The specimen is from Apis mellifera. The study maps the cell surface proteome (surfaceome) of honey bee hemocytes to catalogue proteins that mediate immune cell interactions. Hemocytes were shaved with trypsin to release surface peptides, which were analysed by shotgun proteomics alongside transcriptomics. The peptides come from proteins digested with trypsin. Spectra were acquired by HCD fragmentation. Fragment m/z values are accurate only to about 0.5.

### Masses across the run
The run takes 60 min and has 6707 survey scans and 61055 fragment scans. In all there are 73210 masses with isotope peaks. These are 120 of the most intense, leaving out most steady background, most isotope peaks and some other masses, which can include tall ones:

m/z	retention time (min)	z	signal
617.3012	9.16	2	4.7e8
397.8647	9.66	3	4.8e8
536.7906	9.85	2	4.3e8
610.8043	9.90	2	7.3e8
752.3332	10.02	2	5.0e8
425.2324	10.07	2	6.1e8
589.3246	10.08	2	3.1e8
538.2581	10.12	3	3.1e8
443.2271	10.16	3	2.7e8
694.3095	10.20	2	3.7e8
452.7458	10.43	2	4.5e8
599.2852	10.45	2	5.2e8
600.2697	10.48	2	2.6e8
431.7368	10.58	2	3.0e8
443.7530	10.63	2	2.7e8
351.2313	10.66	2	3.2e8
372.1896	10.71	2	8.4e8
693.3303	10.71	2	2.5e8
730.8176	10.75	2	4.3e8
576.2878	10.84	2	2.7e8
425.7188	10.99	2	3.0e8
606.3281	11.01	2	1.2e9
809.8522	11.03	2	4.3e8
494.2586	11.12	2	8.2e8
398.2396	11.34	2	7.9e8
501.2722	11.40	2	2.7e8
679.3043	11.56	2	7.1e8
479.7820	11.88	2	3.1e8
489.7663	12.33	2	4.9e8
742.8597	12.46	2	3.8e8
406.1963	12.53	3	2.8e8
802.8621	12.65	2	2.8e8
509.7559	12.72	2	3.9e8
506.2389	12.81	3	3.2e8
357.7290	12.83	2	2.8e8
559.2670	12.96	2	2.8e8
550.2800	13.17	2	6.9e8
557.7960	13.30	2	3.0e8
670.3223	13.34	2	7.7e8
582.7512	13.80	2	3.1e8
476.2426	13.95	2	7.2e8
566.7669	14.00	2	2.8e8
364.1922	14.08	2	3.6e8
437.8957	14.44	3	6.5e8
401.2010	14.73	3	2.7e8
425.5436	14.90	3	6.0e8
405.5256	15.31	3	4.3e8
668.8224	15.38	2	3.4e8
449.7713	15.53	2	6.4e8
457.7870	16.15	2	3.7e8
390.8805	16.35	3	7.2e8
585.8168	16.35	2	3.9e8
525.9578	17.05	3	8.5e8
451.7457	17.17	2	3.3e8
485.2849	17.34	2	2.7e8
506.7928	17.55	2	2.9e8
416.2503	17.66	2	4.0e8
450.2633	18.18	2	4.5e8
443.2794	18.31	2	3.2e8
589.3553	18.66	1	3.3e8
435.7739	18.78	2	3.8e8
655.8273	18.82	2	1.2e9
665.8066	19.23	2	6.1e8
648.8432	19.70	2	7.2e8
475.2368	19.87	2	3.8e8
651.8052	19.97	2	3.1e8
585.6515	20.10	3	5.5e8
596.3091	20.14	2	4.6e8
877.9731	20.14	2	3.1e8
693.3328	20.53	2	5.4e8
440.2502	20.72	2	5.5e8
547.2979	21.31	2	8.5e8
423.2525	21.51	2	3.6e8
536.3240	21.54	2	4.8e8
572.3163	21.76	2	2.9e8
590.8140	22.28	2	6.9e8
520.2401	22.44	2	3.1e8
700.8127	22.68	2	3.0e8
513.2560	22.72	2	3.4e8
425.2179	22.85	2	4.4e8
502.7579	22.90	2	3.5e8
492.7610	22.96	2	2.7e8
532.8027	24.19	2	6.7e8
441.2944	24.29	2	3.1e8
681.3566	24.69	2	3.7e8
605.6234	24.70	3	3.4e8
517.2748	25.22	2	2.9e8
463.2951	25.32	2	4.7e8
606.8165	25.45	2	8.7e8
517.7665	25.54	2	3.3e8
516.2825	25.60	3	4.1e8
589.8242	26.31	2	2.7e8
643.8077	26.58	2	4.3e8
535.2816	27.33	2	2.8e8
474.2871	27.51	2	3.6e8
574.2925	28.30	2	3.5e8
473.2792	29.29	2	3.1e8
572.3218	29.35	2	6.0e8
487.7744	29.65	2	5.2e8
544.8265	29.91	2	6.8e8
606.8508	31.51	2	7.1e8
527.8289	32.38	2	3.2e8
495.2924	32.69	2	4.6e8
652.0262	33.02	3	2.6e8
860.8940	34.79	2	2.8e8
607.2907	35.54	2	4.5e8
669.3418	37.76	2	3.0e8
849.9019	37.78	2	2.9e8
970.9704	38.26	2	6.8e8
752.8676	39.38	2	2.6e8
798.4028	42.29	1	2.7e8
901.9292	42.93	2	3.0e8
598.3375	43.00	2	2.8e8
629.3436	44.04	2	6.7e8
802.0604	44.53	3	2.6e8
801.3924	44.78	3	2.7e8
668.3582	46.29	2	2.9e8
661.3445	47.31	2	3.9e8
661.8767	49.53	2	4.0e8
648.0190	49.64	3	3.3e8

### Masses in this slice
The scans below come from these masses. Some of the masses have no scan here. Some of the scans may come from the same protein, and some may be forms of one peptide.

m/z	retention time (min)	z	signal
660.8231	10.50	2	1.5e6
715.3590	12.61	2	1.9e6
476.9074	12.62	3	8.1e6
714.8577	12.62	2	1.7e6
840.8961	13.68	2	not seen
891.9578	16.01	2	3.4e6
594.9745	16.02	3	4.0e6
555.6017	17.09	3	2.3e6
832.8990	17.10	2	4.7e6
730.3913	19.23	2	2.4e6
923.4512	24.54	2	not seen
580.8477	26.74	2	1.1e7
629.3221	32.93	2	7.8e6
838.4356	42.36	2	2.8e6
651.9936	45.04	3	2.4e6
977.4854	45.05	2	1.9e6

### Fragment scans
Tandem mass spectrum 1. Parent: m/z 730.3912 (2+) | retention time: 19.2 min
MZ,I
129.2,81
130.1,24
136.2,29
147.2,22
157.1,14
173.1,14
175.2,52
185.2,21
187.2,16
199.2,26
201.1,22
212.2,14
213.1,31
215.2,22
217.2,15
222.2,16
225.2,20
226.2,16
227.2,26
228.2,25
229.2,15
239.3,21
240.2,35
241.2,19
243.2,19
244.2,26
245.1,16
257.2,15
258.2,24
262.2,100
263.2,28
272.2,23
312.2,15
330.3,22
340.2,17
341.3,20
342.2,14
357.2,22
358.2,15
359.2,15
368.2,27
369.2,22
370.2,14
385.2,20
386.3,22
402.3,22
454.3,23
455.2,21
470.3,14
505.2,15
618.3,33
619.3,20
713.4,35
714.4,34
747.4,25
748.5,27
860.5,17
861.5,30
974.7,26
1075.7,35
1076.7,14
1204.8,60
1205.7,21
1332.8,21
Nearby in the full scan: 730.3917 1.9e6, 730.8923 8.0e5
Peptide: KQETLIELQDSR
Probability correct: 99%
From: Syntaxin-7 (412816, A0A7M7GXH1)
Annotated peaks: 157.1 (y1-H2O), 175.2 (y1), 239.3 (b2-H2O), 240.2 (b2-NH3), 244.2 (y2-H2O), 257.2 (b2), 262.2 (y2), 359.2 (y3-H2O), 368.2 (b3-H2O), 386.3 (b3), 470.3 (b4-NH3), 505.2 (y4), 618.3 (y5), 713.4 (b6), 747.4 (y6), 860.5 (y7)

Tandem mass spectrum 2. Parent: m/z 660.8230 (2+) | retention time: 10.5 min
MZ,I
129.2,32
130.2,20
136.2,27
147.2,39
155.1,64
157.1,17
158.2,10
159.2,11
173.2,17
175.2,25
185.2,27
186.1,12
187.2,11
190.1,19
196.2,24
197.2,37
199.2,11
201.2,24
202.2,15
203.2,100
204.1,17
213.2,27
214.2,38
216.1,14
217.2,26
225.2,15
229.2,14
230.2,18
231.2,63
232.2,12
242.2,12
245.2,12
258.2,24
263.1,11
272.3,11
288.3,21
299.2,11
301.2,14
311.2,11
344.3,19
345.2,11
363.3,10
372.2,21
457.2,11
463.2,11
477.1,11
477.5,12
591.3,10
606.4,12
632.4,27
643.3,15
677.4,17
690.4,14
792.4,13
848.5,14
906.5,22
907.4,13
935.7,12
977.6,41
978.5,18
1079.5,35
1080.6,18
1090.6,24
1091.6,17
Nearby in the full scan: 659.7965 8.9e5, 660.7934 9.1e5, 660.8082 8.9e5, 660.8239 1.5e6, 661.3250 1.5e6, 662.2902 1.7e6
Peptide: QLGSSTDSQELR
Probability correct: 90%
From: Syntaxin-7 (412816, A0A7M7GXH1)
Annotated peaks: 157.1 (y1-H2O), 175.2 (y1), 214.2 (a2), 225.2 (b2-NH3), 242.2 (b2), 288.3 (y2), 299.2 (b3), 632.4 (y5), 848.5 (y7), 935.7 (y8), 1079.5 (y10), 1080.6 (y10 M+1)

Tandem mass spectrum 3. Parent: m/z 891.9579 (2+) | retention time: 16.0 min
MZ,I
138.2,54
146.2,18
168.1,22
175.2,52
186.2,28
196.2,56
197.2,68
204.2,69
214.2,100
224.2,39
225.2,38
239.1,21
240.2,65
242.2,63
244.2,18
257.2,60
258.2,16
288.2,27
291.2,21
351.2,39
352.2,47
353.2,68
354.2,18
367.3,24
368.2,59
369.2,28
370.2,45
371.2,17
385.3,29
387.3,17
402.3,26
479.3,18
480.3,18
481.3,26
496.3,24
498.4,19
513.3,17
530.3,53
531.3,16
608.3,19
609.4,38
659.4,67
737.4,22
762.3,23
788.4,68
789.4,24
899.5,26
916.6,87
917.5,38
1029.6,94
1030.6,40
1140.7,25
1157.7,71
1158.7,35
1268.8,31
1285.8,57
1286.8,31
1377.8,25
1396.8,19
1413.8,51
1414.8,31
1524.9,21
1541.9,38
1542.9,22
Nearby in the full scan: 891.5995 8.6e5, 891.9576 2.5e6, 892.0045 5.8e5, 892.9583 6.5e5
Peptide: QIQQQQLQEEQNLR
Probability correct: 99%
From: Syntaxin-7 (412816, A0A7M7GXH1)
Annotated peaks: 175.2 (y1), 214.2 (a2), 224.2 (b2-H2O), 242.2 (b2), 288.2 (y2), 352.2 (b3-H2O), 353.2 (b3-NH3), 354.2 (b3-NH3 M+1), 370.2 (b3), 385.3 (y3-NH3), 402.3 (y3), 480.3 (b4-H2O), 481.3 (b4-NH3), 498.4 (b4), 513.3 (y4-NH3), 530.3 (y4), 531.3 (y4 M+1), 608.3 (b5-H2O), 609.4 (b5-NH3), 659.4 (y5), 737.4 (b6-NH3), 788.4 (y6), 789.4 (y6 M+1), 899.5 (y7-NH3), 916.6 (y7), 917.5 (y7 M+1), 1029.6 (y8), 1030.6 (y8 M+1), 1140.7 (y9-NH3), 1157.7 (y9), 1158.7 (y9 M+1), 1285.8 (y10), 1286.8 (y10 M+1), 1396.8 (y11-NH3), 1413.8 (y11), 1414.8 (y11 M+1), 1524.9 (y12-NH3), 1541.9 (y12), 1542.9 (y12 M+1)

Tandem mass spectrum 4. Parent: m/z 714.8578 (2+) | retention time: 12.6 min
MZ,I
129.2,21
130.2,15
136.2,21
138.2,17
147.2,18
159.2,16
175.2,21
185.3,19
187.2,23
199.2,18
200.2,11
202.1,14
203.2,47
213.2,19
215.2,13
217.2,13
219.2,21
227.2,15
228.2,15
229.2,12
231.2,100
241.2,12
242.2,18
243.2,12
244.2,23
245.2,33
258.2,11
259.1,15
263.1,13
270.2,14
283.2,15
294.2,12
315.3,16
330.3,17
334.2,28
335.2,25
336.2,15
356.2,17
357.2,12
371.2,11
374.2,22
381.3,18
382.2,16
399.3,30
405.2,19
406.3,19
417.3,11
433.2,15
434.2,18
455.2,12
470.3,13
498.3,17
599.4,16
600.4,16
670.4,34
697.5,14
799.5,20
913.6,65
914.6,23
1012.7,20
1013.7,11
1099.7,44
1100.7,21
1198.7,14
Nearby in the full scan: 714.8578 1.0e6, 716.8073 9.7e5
Peptide: TEVSVNEATSHVR
Probability correct: 99%
From: Syntaxin-7 (412816, A0A7M7GXH1)
Annotated peaks: 175.2 (y1), 203.2 (a2), 213.2 (b2-H2O), 231.2 (b2), 330.3 (b3), 399.3 (b4-H2O), 417.3 (b4), 498.3 (b5-H2O or y4), 599.4 (y5), 670.4 (y6), 799.5 (y7), 913.6 (y8), 914.6 (y8 M+1), 1012.7 (y9), 1013.7 (y9 M+1), 1099.7 (y10), 1100.7 (y10 M+1), 1198.7 (y11)

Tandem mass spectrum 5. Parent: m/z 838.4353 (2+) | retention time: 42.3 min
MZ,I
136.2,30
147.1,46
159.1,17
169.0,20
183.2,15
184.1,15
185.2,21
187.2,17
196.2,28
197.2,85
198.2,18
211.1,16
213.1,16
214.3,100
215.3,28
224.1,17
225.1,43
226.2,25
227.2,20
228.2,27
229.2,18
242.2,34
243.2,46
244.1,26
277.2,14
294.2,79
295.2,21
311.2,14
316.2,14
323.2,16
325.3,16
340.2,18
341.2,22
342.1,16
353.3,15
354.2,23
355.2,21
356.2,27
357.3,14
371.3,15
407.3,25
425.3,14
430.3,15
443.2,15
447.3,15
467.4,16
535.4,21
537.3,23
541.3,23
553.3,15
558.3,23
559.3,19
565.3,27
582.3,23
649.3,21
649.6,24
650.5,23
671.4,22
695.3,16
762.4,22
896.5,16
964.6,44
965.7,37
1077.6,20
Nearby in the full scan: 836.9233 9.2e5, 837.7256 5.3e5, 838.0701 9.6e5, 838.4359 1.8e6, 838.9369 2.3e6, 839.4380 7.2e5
Peptide: QLENNISDINQIFK
Probability correct: 99%
From: Syntaxin-7 (412816, A0A7M7GXH1)
Annotated peaks: 147.1 (y1), 214.3 (a2), 224.1 (b2-H2O), 225.1 (b2-NH3), 242.2 (b2), 277.2 (y2-NH3), 294.2 (y2), 353.3 (b3-H2O), 354.2 (b3-NH3), 371.3 (b3), 407.3 (y3), 535.4 (y4), 582.3 (b5-NH3), 649.3 (y5), 695.3 (b6-NH3), 762.4 (y6), 896.5 (b8-H2O), 964.6 (y8), 1077.6 (y9)

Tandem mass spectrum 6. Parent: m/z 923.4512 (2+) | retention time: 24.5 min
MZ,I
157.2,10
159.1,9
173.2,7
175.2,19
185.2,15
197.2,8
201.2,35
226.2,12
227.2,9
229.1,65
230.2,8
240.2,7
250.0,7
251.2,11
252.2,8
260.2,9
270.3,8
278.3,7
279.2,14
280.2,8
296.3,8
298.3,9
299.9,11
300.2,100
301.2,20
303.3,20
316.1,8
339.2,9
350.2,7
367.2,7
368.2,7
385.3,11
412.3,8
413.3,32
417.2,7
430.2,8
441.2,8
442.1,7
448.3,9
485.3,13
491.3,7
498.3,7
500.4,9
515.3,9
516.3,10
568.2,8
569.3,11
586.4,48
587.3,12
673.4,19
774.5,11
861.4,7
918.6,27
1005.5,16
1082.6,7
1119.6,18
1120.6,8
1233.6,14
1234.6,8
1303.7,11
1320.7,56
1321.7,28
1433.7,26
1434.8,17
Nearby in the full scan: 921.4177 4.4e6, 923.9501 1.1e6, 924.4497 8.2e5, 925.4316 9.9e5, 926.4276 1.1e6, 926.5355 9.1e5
Peptide: DLAILSNNSGSTSPGEQR
Probability correct: 99%
From: Syntaxin-7 (412816, A0A7M7GXH1)
Annotated peaks: 157.2 (y1-H2O), 175.2 (y1), 201.2 (a2), 229.1 (b2), 300.2 (b3), 303.3 (y2), 385.3 (a4), 413.3 (b4), 498.3 (a5), 568.2 (y5-H2O), 569.3 (y5-NH3), 586.4 (y5), 587.3 (y5 M+1), 673.4 (y6), 774.5 (y7), 861.4 (y8), 918.6 (y9), 1005.5 (y10), 1119.6 (y11), 1120.6 (y11 M+1), 1233.6 (y12), 1234.6 (y12 M+1), 1303.7 (y13-NH3), 1320.7 (y13), 1321.7 (y13 M+1), 1433.7 (y14), 1434.8 (y14 M+1)

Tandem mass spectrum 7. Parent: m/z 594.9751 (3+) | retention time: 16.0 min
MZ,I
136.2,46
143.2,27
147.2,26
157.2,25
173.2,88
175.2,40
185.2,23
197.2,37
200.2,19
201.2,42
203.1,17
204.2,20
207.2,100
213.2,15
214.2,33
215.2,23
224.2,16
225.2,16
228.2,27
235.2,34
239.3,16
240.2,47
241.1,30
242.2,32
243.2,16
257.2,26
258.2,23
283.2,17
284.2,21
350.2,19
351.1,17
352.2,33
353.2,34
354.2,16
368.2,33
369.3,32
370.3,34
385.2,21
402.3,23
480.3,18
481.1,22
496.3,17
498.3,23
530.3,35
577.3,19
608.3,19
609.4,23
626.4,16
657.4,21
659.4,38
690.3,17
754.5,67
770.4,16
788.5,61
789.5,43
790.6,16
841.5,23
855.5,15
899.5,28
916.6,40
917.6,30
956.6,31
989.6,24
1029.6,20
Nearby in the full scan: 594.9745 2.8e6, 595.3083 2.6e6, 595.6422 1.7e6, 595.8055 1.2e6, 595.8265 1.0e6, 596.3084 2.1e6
The same neutral mass as scan 3, in a different charge state and at about the same time. Recurring here: that scan's b4, y1, y3, y4, y5, y6, y7 and y8.
Peptide: QIQQQQLQEEQNLR
Probability correct: 99%
From: Syntaxin-7 (412816, A0A7M7GXH1)
Annotated peaks: 157.2 (y1-H2O), 175.2 (y1), 214.2 (a2), 224.2 (b2-H2O), 225.2 (b2-NH3), 242.2 (b2), 352.2 (b3-H2O), 353.2 (b3-NH3), 370.3 (b3), 385.2 (y3-NH3), 402.3 (y3), 480.3 (b4-H2O), 498.3 (b4), 530.3 (y4), 608.3 (b5-H2O), 609.4 (b5-NH3), 626.4 (b5), 659.4 (y5), 754.5 (b6), 770.4 (y6-H2O), 788.5 (y6), 916.6 (y7), 917.6 (y7 M+1), 1029.6 (y8)

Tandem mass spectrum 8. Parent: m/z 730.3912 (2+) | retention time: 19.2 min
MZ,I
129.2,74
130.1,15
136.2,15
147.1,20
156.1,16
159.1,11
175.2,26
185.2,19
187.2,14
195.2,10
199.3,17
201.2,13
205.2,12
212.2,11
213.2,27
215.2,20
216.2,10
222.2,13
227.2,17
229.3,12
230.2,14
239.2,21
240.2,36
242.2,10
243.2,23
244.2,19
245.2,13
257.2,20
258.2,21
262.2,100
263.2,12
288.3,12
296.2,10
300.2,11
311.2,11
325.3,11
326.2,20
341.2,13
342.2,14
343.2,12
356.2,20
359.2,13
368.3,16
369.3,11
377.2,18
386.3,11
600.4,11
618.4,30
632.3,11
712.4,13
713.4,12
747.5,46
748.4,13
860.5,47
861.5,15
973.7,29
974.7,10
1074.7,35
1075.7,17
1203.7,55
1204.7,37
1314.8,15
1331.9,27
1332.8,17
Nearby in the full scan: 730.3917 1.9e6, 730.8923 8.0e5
Same precursor as scan 1 and at about the same time. The peaks in common include scan 1's b2, b3, y1, y2, y5, y6 and y7.
Peptide: KQETLIELQDSR
Probability correct: 99%
From: Syntaxin-7 (412816, A0A7M7GXH1)
Annotated peaks: 175.2 (y1), 229.3 (a2), 239.2 (b2-H2O), 240.2 (b2-NH3), 257.2 (b2), 262.2 (y2), 368.3 (b3-H2O), 377.2 (y3), 386.3 (b3), 600.4 (b5), 618.4 (y5), 747.5 (y6), 748.4 (y6 M+1), 860.5 (y7), 861.5 (y7 M+1), 973.7 (y8), 974.7 (y8 M+1), 1074.7 (y9), 1075.7 (y9 M+1), 1203.7 (y10), 1204.7 (y10 M+1), 1331.9 (y11), 1332.8 (y11 M+1)

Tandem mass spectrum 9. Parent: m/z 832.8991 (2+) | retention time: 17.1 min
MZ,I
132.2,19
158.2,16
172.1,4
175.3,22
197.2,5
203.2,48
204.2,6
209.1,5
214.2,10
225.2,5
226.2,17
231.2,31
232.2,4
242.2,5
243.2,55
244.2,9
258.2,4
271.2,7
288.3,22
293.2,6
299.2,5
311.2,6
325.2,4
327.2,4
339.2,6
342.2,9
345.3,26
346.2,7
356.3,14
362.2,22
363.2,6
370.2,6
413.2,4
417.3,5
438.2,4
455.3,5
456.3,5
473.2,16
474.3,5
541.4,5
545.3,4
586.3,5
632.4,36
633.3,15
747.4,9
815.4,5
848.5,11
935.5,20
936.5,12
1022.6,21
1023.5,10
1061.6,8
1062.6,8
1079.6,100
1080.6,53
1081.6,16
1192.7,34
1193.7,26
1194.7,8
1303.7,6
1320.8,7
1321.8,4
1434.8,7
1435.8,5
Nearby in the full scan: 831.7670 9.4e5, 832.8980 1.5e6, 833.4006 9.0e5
Relative to scan 2, the neutral mass is about 344.15 Da heavier. The peaks in common include that scan's y1, y2, y5, y7, y8 and y10. Moved by the same mass: that scan's b2 to 586.3 (b5 here).
Peptide: MVNQLGSSTDSQELR
Probability correct: 99%
From: Syntaxin-7 (412816, A0A7M7GXH1)
Annotated peaks: 158.2 (y1-NH3), 175.3 (y1), 203.2 (a2), 214.2 (b2-NH3), 231.2 (b2), 271.2 (y2-NH3), 288.3 (y2), 327.2 (b3-H2O), 345.3 (b3), 417.3 (y3), 455.3 (b4-H2O), 456.3 (b4-NH3), 473.2 (b4), 474.3 (b4 M+1), 545.3 (y4), 586.3 (b5), 632.4 (y5), 633.3 (y5 M+1), 747.4 (y6), 848.5 (y7), 935.5 (y8), 936.5 (y8 M+1), 1022.6 (y9), 1023.5 (y9 M+1), 1061.6 (y10-H2O), 1062.6 (y10-NH3), 1079.6 (y10), 1080.6 (y10 M+1), 1192.7 (y11), 1193.7 (y11 M+1), 1303.7 (y12-NH3), 1320.8 (y12), 1321.8 (y12 M+1), 1434.8 (y13), 1435.8 (y13 M+1)

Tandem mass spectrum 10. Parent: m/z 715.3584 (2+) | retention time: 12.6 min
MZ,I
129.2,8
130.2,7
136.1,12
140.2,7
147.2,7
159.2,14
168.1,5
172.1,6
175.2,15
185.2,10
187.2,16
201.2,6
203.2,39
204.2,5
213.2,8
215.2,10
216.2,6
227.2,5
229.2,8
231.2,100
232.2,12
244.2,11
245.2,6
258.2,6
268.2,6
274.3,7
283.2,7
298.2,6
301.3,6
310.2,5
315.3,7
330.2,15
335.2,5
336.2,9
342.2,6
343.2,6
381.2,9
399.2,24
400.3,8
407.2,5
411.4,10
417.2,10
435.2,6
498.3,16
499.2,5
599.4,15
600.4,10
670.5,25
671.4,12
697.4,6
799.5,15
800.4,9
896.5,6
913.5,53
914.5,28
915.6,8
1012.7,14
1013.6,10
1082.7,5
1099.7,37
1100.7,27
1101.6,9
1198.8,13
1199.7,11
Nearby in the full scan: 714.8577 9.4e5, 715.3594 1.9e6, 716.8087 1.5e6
Peptide: TEVSVNEATSHVR with an M+1 precursor
Probability correct: 99%
From: Syntaxin-7 (412816, A0A7M7GXH1)
Annotated peaks: 175.2 (y1), 203.2 (a2), 213.2 (b2-H2O), 231.2 (b2), 274.3 (y2), 330.2 (b3), 399.2 (b4-H2O), 411.4 (y3), 417.2 (b4), 498.3 (y4 or b5-H2O), 599.4 (y5), 670.5 (y6), 671.4 (y6 M+1), 799.5 (y7), 800.4 (y7 M+1), 896.5 (y8-NH3), 913.5 (y8), 1012.7 (y9), 1013.6 (y9 M+1), 1082.7 (y10-NH3), 1099.7 (y10), 1100.7 (y10 M+1), 1198.8 (y11), 1199.7 (y11 M+1)

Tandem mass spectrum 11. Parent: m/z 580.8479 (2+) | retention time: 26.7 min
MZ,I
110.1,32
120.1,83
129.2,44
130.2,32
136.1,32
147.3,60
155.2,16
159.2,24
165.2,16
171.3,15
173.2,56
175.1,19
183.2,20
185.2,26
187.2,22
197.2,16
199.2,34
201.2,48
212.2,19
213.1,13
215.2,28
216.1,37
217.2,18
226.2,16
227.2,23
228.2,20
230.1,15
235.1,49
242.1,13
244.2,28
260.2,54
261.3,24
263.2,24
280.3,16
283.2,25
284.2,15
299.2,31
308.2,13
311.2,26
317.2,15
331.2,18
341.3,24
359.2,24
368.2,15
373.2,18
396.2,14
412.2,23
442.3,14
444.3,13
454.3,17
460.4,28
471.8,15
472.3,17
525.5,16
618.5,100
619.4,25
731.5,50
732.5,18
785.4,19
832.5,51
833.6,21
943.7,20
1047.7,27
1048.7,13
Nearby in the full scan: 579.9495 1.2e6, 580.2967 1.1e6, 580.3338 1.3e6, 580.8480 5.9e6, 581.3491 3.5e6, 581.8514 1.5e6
Peptide: LSQTIGTSILK
Probability correct: 99%
From: Syntaxin-7 (412816, A0A7M7GXH1)
Annotated peaks: 129.2 (y1-H2O), 147.3 (y1), 173.2 (a2), 183.2 (b2-H2O), 201.2 (b2), 260.2 (y2), 311.2 (b3-H2O), 373.2 (y3), 412.2 (b4-H2O), 460.4 (y4), 618.5 (y6), 619.4 (y6 M+1), 731.5 (y7), 732.5 (y7 M+1), 832.5 (y8), 833.6 (y8 M+1), 1047.7 (y10), 1048.7 (y10 M+1)

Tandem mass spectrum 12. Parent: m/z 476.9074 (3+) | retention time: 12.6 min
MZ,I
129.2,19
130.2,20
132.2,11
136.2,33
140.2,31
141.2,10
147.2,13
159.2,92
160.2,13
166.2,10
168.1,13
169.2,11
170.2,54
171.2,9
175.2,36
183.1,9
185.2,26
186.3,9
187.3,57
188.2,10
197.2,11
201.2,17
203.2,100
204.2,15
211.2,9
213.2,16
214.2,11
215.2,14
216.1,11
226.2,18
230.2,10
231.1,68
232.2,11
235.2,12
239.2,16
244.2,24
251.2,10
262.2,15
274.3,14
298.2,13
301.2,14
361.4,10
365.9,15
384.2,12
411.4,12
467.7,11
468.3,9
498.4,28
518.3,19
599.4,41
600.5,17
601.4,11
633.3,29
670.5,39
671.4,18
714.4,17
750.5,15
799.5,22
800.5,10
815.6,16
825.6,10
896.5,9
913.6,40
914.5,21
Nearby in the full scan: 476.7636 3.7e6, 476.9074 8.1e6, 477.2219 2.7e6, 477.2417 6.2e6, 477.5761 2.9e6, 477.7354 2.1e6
The same neutral mass as scan 4, at another charge and at about the same time. Shared peaks include that scan's b2, y1, y5, y6, y7 and y8.
Peptide: TEVSVNEATSHVR
Probability correct: 99%
From: Syntaxin-7 (412816, A0A7M7GXH1)
Annotated peaks: 175.2 (y1), 203.2 (a2), 213.2 (b2-H2O), 231.1 (b2), 274.3 (y2), 411.4 (y3), 498.4 (y4), 599.4 (y5), 600.5 (y5 M+1), 670.5 (y6), 671.4 (y6 M+1), 799.5 (y7), 800.5 (y7 M+1), 913.6 (y8), 914.5 (y8 M+1)

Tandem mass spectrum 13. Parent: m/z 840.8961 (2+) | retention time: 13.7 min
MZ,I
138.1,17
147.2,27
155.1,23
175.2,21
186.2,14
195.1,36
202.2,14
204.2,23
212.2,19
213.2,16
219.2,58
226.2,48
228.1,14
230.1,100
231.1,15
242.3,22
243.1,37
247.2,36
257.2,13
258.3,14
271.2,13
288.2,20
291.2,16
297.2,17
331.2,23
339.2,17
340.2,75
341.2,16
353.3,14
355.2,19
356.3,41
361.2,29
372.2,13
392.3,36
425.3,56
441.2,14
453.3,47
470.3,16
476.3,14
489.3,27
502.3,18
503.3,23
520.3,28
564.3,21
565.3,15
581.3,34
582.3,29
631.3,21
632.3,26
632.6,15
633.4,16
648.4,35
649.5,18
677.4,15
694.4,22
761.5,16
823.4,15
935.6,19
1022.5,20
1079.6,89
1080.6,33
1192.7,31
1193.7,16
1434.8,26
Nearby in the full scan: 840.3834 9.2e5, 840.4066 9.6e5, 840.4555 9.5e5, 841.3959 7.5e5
Against scan 9, the neutral mass is about 15.99 Da heavier. The peaks in common include that scan's y1, y2, y5, y8, y9, y10, y11 and y13. Shifted by that mass: that scan's b2 to 247.2, b3 to 361.2, b4 to 489.3.
Peptide: M[Oxidation]VNQLGSSTDSQELR
Probability correct: 99%
From: Syntaxin-7 (412816, A0A7M7GXH1)
Annotated peaks: 175.2 (y1), 219.2 (a2), 247.2 (b2), 271.2 (y2-NH3), 288.2 (y2), 361.2 (b3), 489.3 (b4), 631.3 (a6), 632.3 (y5), 935.6 (y8), 1022.5 (y9), 1079.6 (y10), 1080.6 (y10 M+1), 1192.7 (y11), 1193.7 (y11 M+1), 1434.8 (y13)

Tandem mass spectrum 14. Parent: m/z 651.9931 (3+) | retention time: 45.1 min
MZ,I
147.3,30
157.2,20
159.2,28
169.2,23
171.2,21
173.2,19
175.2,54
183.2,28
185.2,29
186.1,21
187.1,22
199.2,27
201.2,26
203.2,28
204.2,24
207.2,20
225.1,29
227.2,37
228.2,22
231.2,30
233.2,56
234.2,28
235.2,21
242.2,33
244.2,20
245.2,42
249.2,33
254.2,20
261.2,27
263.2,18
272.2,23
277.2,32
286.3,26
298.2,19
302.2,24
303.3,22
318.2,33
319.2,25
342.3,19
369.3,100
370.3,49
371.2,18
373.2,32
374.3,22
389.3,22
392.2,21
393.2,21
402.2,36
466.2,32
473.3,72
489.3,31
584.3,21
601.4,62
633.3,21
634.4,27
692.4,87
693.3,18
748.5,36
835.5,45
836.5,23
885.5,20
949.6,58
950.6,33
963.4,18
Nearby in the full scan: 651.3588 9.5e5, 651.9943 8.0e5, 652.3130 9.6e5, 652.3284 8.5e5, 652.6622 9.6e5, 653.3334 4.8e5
Peptide: LQDEFTSALNSFQAVQR
Probability correct: 99%
From: Syntaxin-7 (412816, A0A7M7GXH1)
Annotated peaks: 157.2 (y1-H2O), 175.2 (y1), 225.1 (b2-NH3), 242.2 (b2), 286.3 (y2-NH3), 303.3 (y2), 402.2 (y3), 473.3 (y4), 584.3 (y5-NH3), 601.4 (y5), 633.3 (b5), 748.5 (y6), 835.5 (y7), 836.5 (y7 M+1), 949.6 (y8), 950.6 (y8 M+1)

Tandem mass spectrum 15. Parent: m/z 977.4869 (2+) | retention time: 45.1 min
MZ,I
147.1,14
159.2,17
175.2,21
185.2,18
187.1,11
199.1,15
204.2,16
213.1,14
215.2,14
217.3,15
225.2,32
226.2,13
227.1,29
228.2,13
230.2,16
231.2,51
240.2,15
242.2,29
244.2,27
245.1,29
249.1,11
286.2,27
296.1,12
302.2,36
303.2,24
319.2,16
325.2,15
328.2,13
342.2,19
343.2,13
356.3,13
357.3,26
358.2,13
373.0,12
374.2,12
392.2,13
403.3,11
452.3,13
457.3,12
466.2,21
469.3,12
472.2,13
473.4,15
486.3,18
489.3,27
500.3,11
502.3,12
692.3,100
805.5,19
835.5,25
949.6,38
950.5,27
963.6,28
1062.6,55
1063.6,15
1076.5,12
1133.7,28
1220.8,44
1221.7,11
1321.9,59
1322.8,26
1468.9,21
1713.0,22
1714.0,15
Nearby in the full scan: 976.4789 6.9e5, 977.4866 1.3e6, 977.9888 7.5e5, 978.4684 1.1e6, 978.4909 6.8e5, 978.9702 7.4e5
The same neutral mass as scan 14, in a different charge state and at about the same time. The peaks in common include scan 14's b2, y1, y2, y4, y7 and y8.
Peptide: LQDEFTSALNSFQAVQR
Probability correct: 99%
From: Syntaxin-7 (412816, A0A7M7GXH1)
Annotated peaks: 175.2 (y1), 225.2 (b2-NH3), 242.2 (b2), 286.2 (y2-NH3), 303.2 (y2), 357.3 (b3), 469.3 (b4-NH3), 473.4 (y4), 486.3 (b4), 835.5 (y7), 949.6 (y8), 950.5 (y8 M+1), 1062.6 (y9), 1063.6 (y9 M+1), 1133.7 (y10), 1220.8 (y11), 1221.7 (y11 M+1), 1321.9 (y12), 1322.8 (y12 M+1), 1468.9 (y13), 1713.0 (y15), 1714.0 (y15 M+1)

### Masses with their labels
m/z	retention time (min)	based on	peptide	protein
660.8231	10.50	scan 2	QLGSSTDSQELR	Syntaxin-7 (A0A7M7GXH1)
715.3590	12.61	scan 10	TEVSVNEATSHVR with an M+1 precursor	Syntaxin-7 (A0A7M7GXH1)
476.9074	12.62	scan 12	TEVSVNEATSHVR	Syntaxin-7 (A0A7M7GXH1)
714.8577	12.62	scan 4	TEVSVNEATSHVR	Syntaxin-7 (A0A7M7GXH1)
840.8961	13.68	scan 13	M[Oxidation]VNQLGSSTDSQELR	Syntaxin-7 (A0A7M7GXH1)
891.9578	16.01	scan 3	QIQQQQLQEEQNLR	Syntaxin-7 (A0A7M7GXH1)
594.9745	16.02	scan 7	QIQQQQLQEEQNLR	Syntaxin-7 (A0A7M7GXH1)
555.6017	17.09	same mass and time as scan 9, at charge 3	MVNQLGSSTDSQELR	Syntaxin-7 (A0A7M7GXH1)
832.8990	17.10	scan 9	MVNQLGSSTDSQELR	Syntaxin-7 (A0A7M7GXH1)
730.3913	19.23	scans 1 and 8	KQETLIELQDSR	Syntaxin-7 (A0A7M7GXH1)
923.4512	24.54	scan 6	DLAILSNNSGSTSPGEQR	Syntaxin-7 (A0A7M7GXH1)
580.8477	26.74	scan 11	LSQTIGTSILK	Syntaxin-7 (A0A7M7GXH1)
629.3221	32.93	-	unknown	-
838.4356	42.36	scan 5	QLENNISDINQIFK	Syntaxin-7 (A0A7M7GXH1)
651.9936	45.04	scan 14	LQDEFTSALNSFQAVQR	Syntaxin-7 (A0A7M7GXH1)
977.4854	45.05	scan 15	LQDEFTSALNSFQAVQR	Syntaxin-7 (A0A7M7GXH1)

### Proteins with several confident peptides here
- Scans 1, 2, 3, 4, 5, 6, 7, 8, 9, 10, 11, 12, 13, 14 and 15: 9 peptides of Syntaxin-7 (412816, A0A7M7GXH1). These scans cover residues 22-32, 43-57, 80-97, 106-122, 148-159, 163-176, 187-200 and 223-235 of its 271 residues.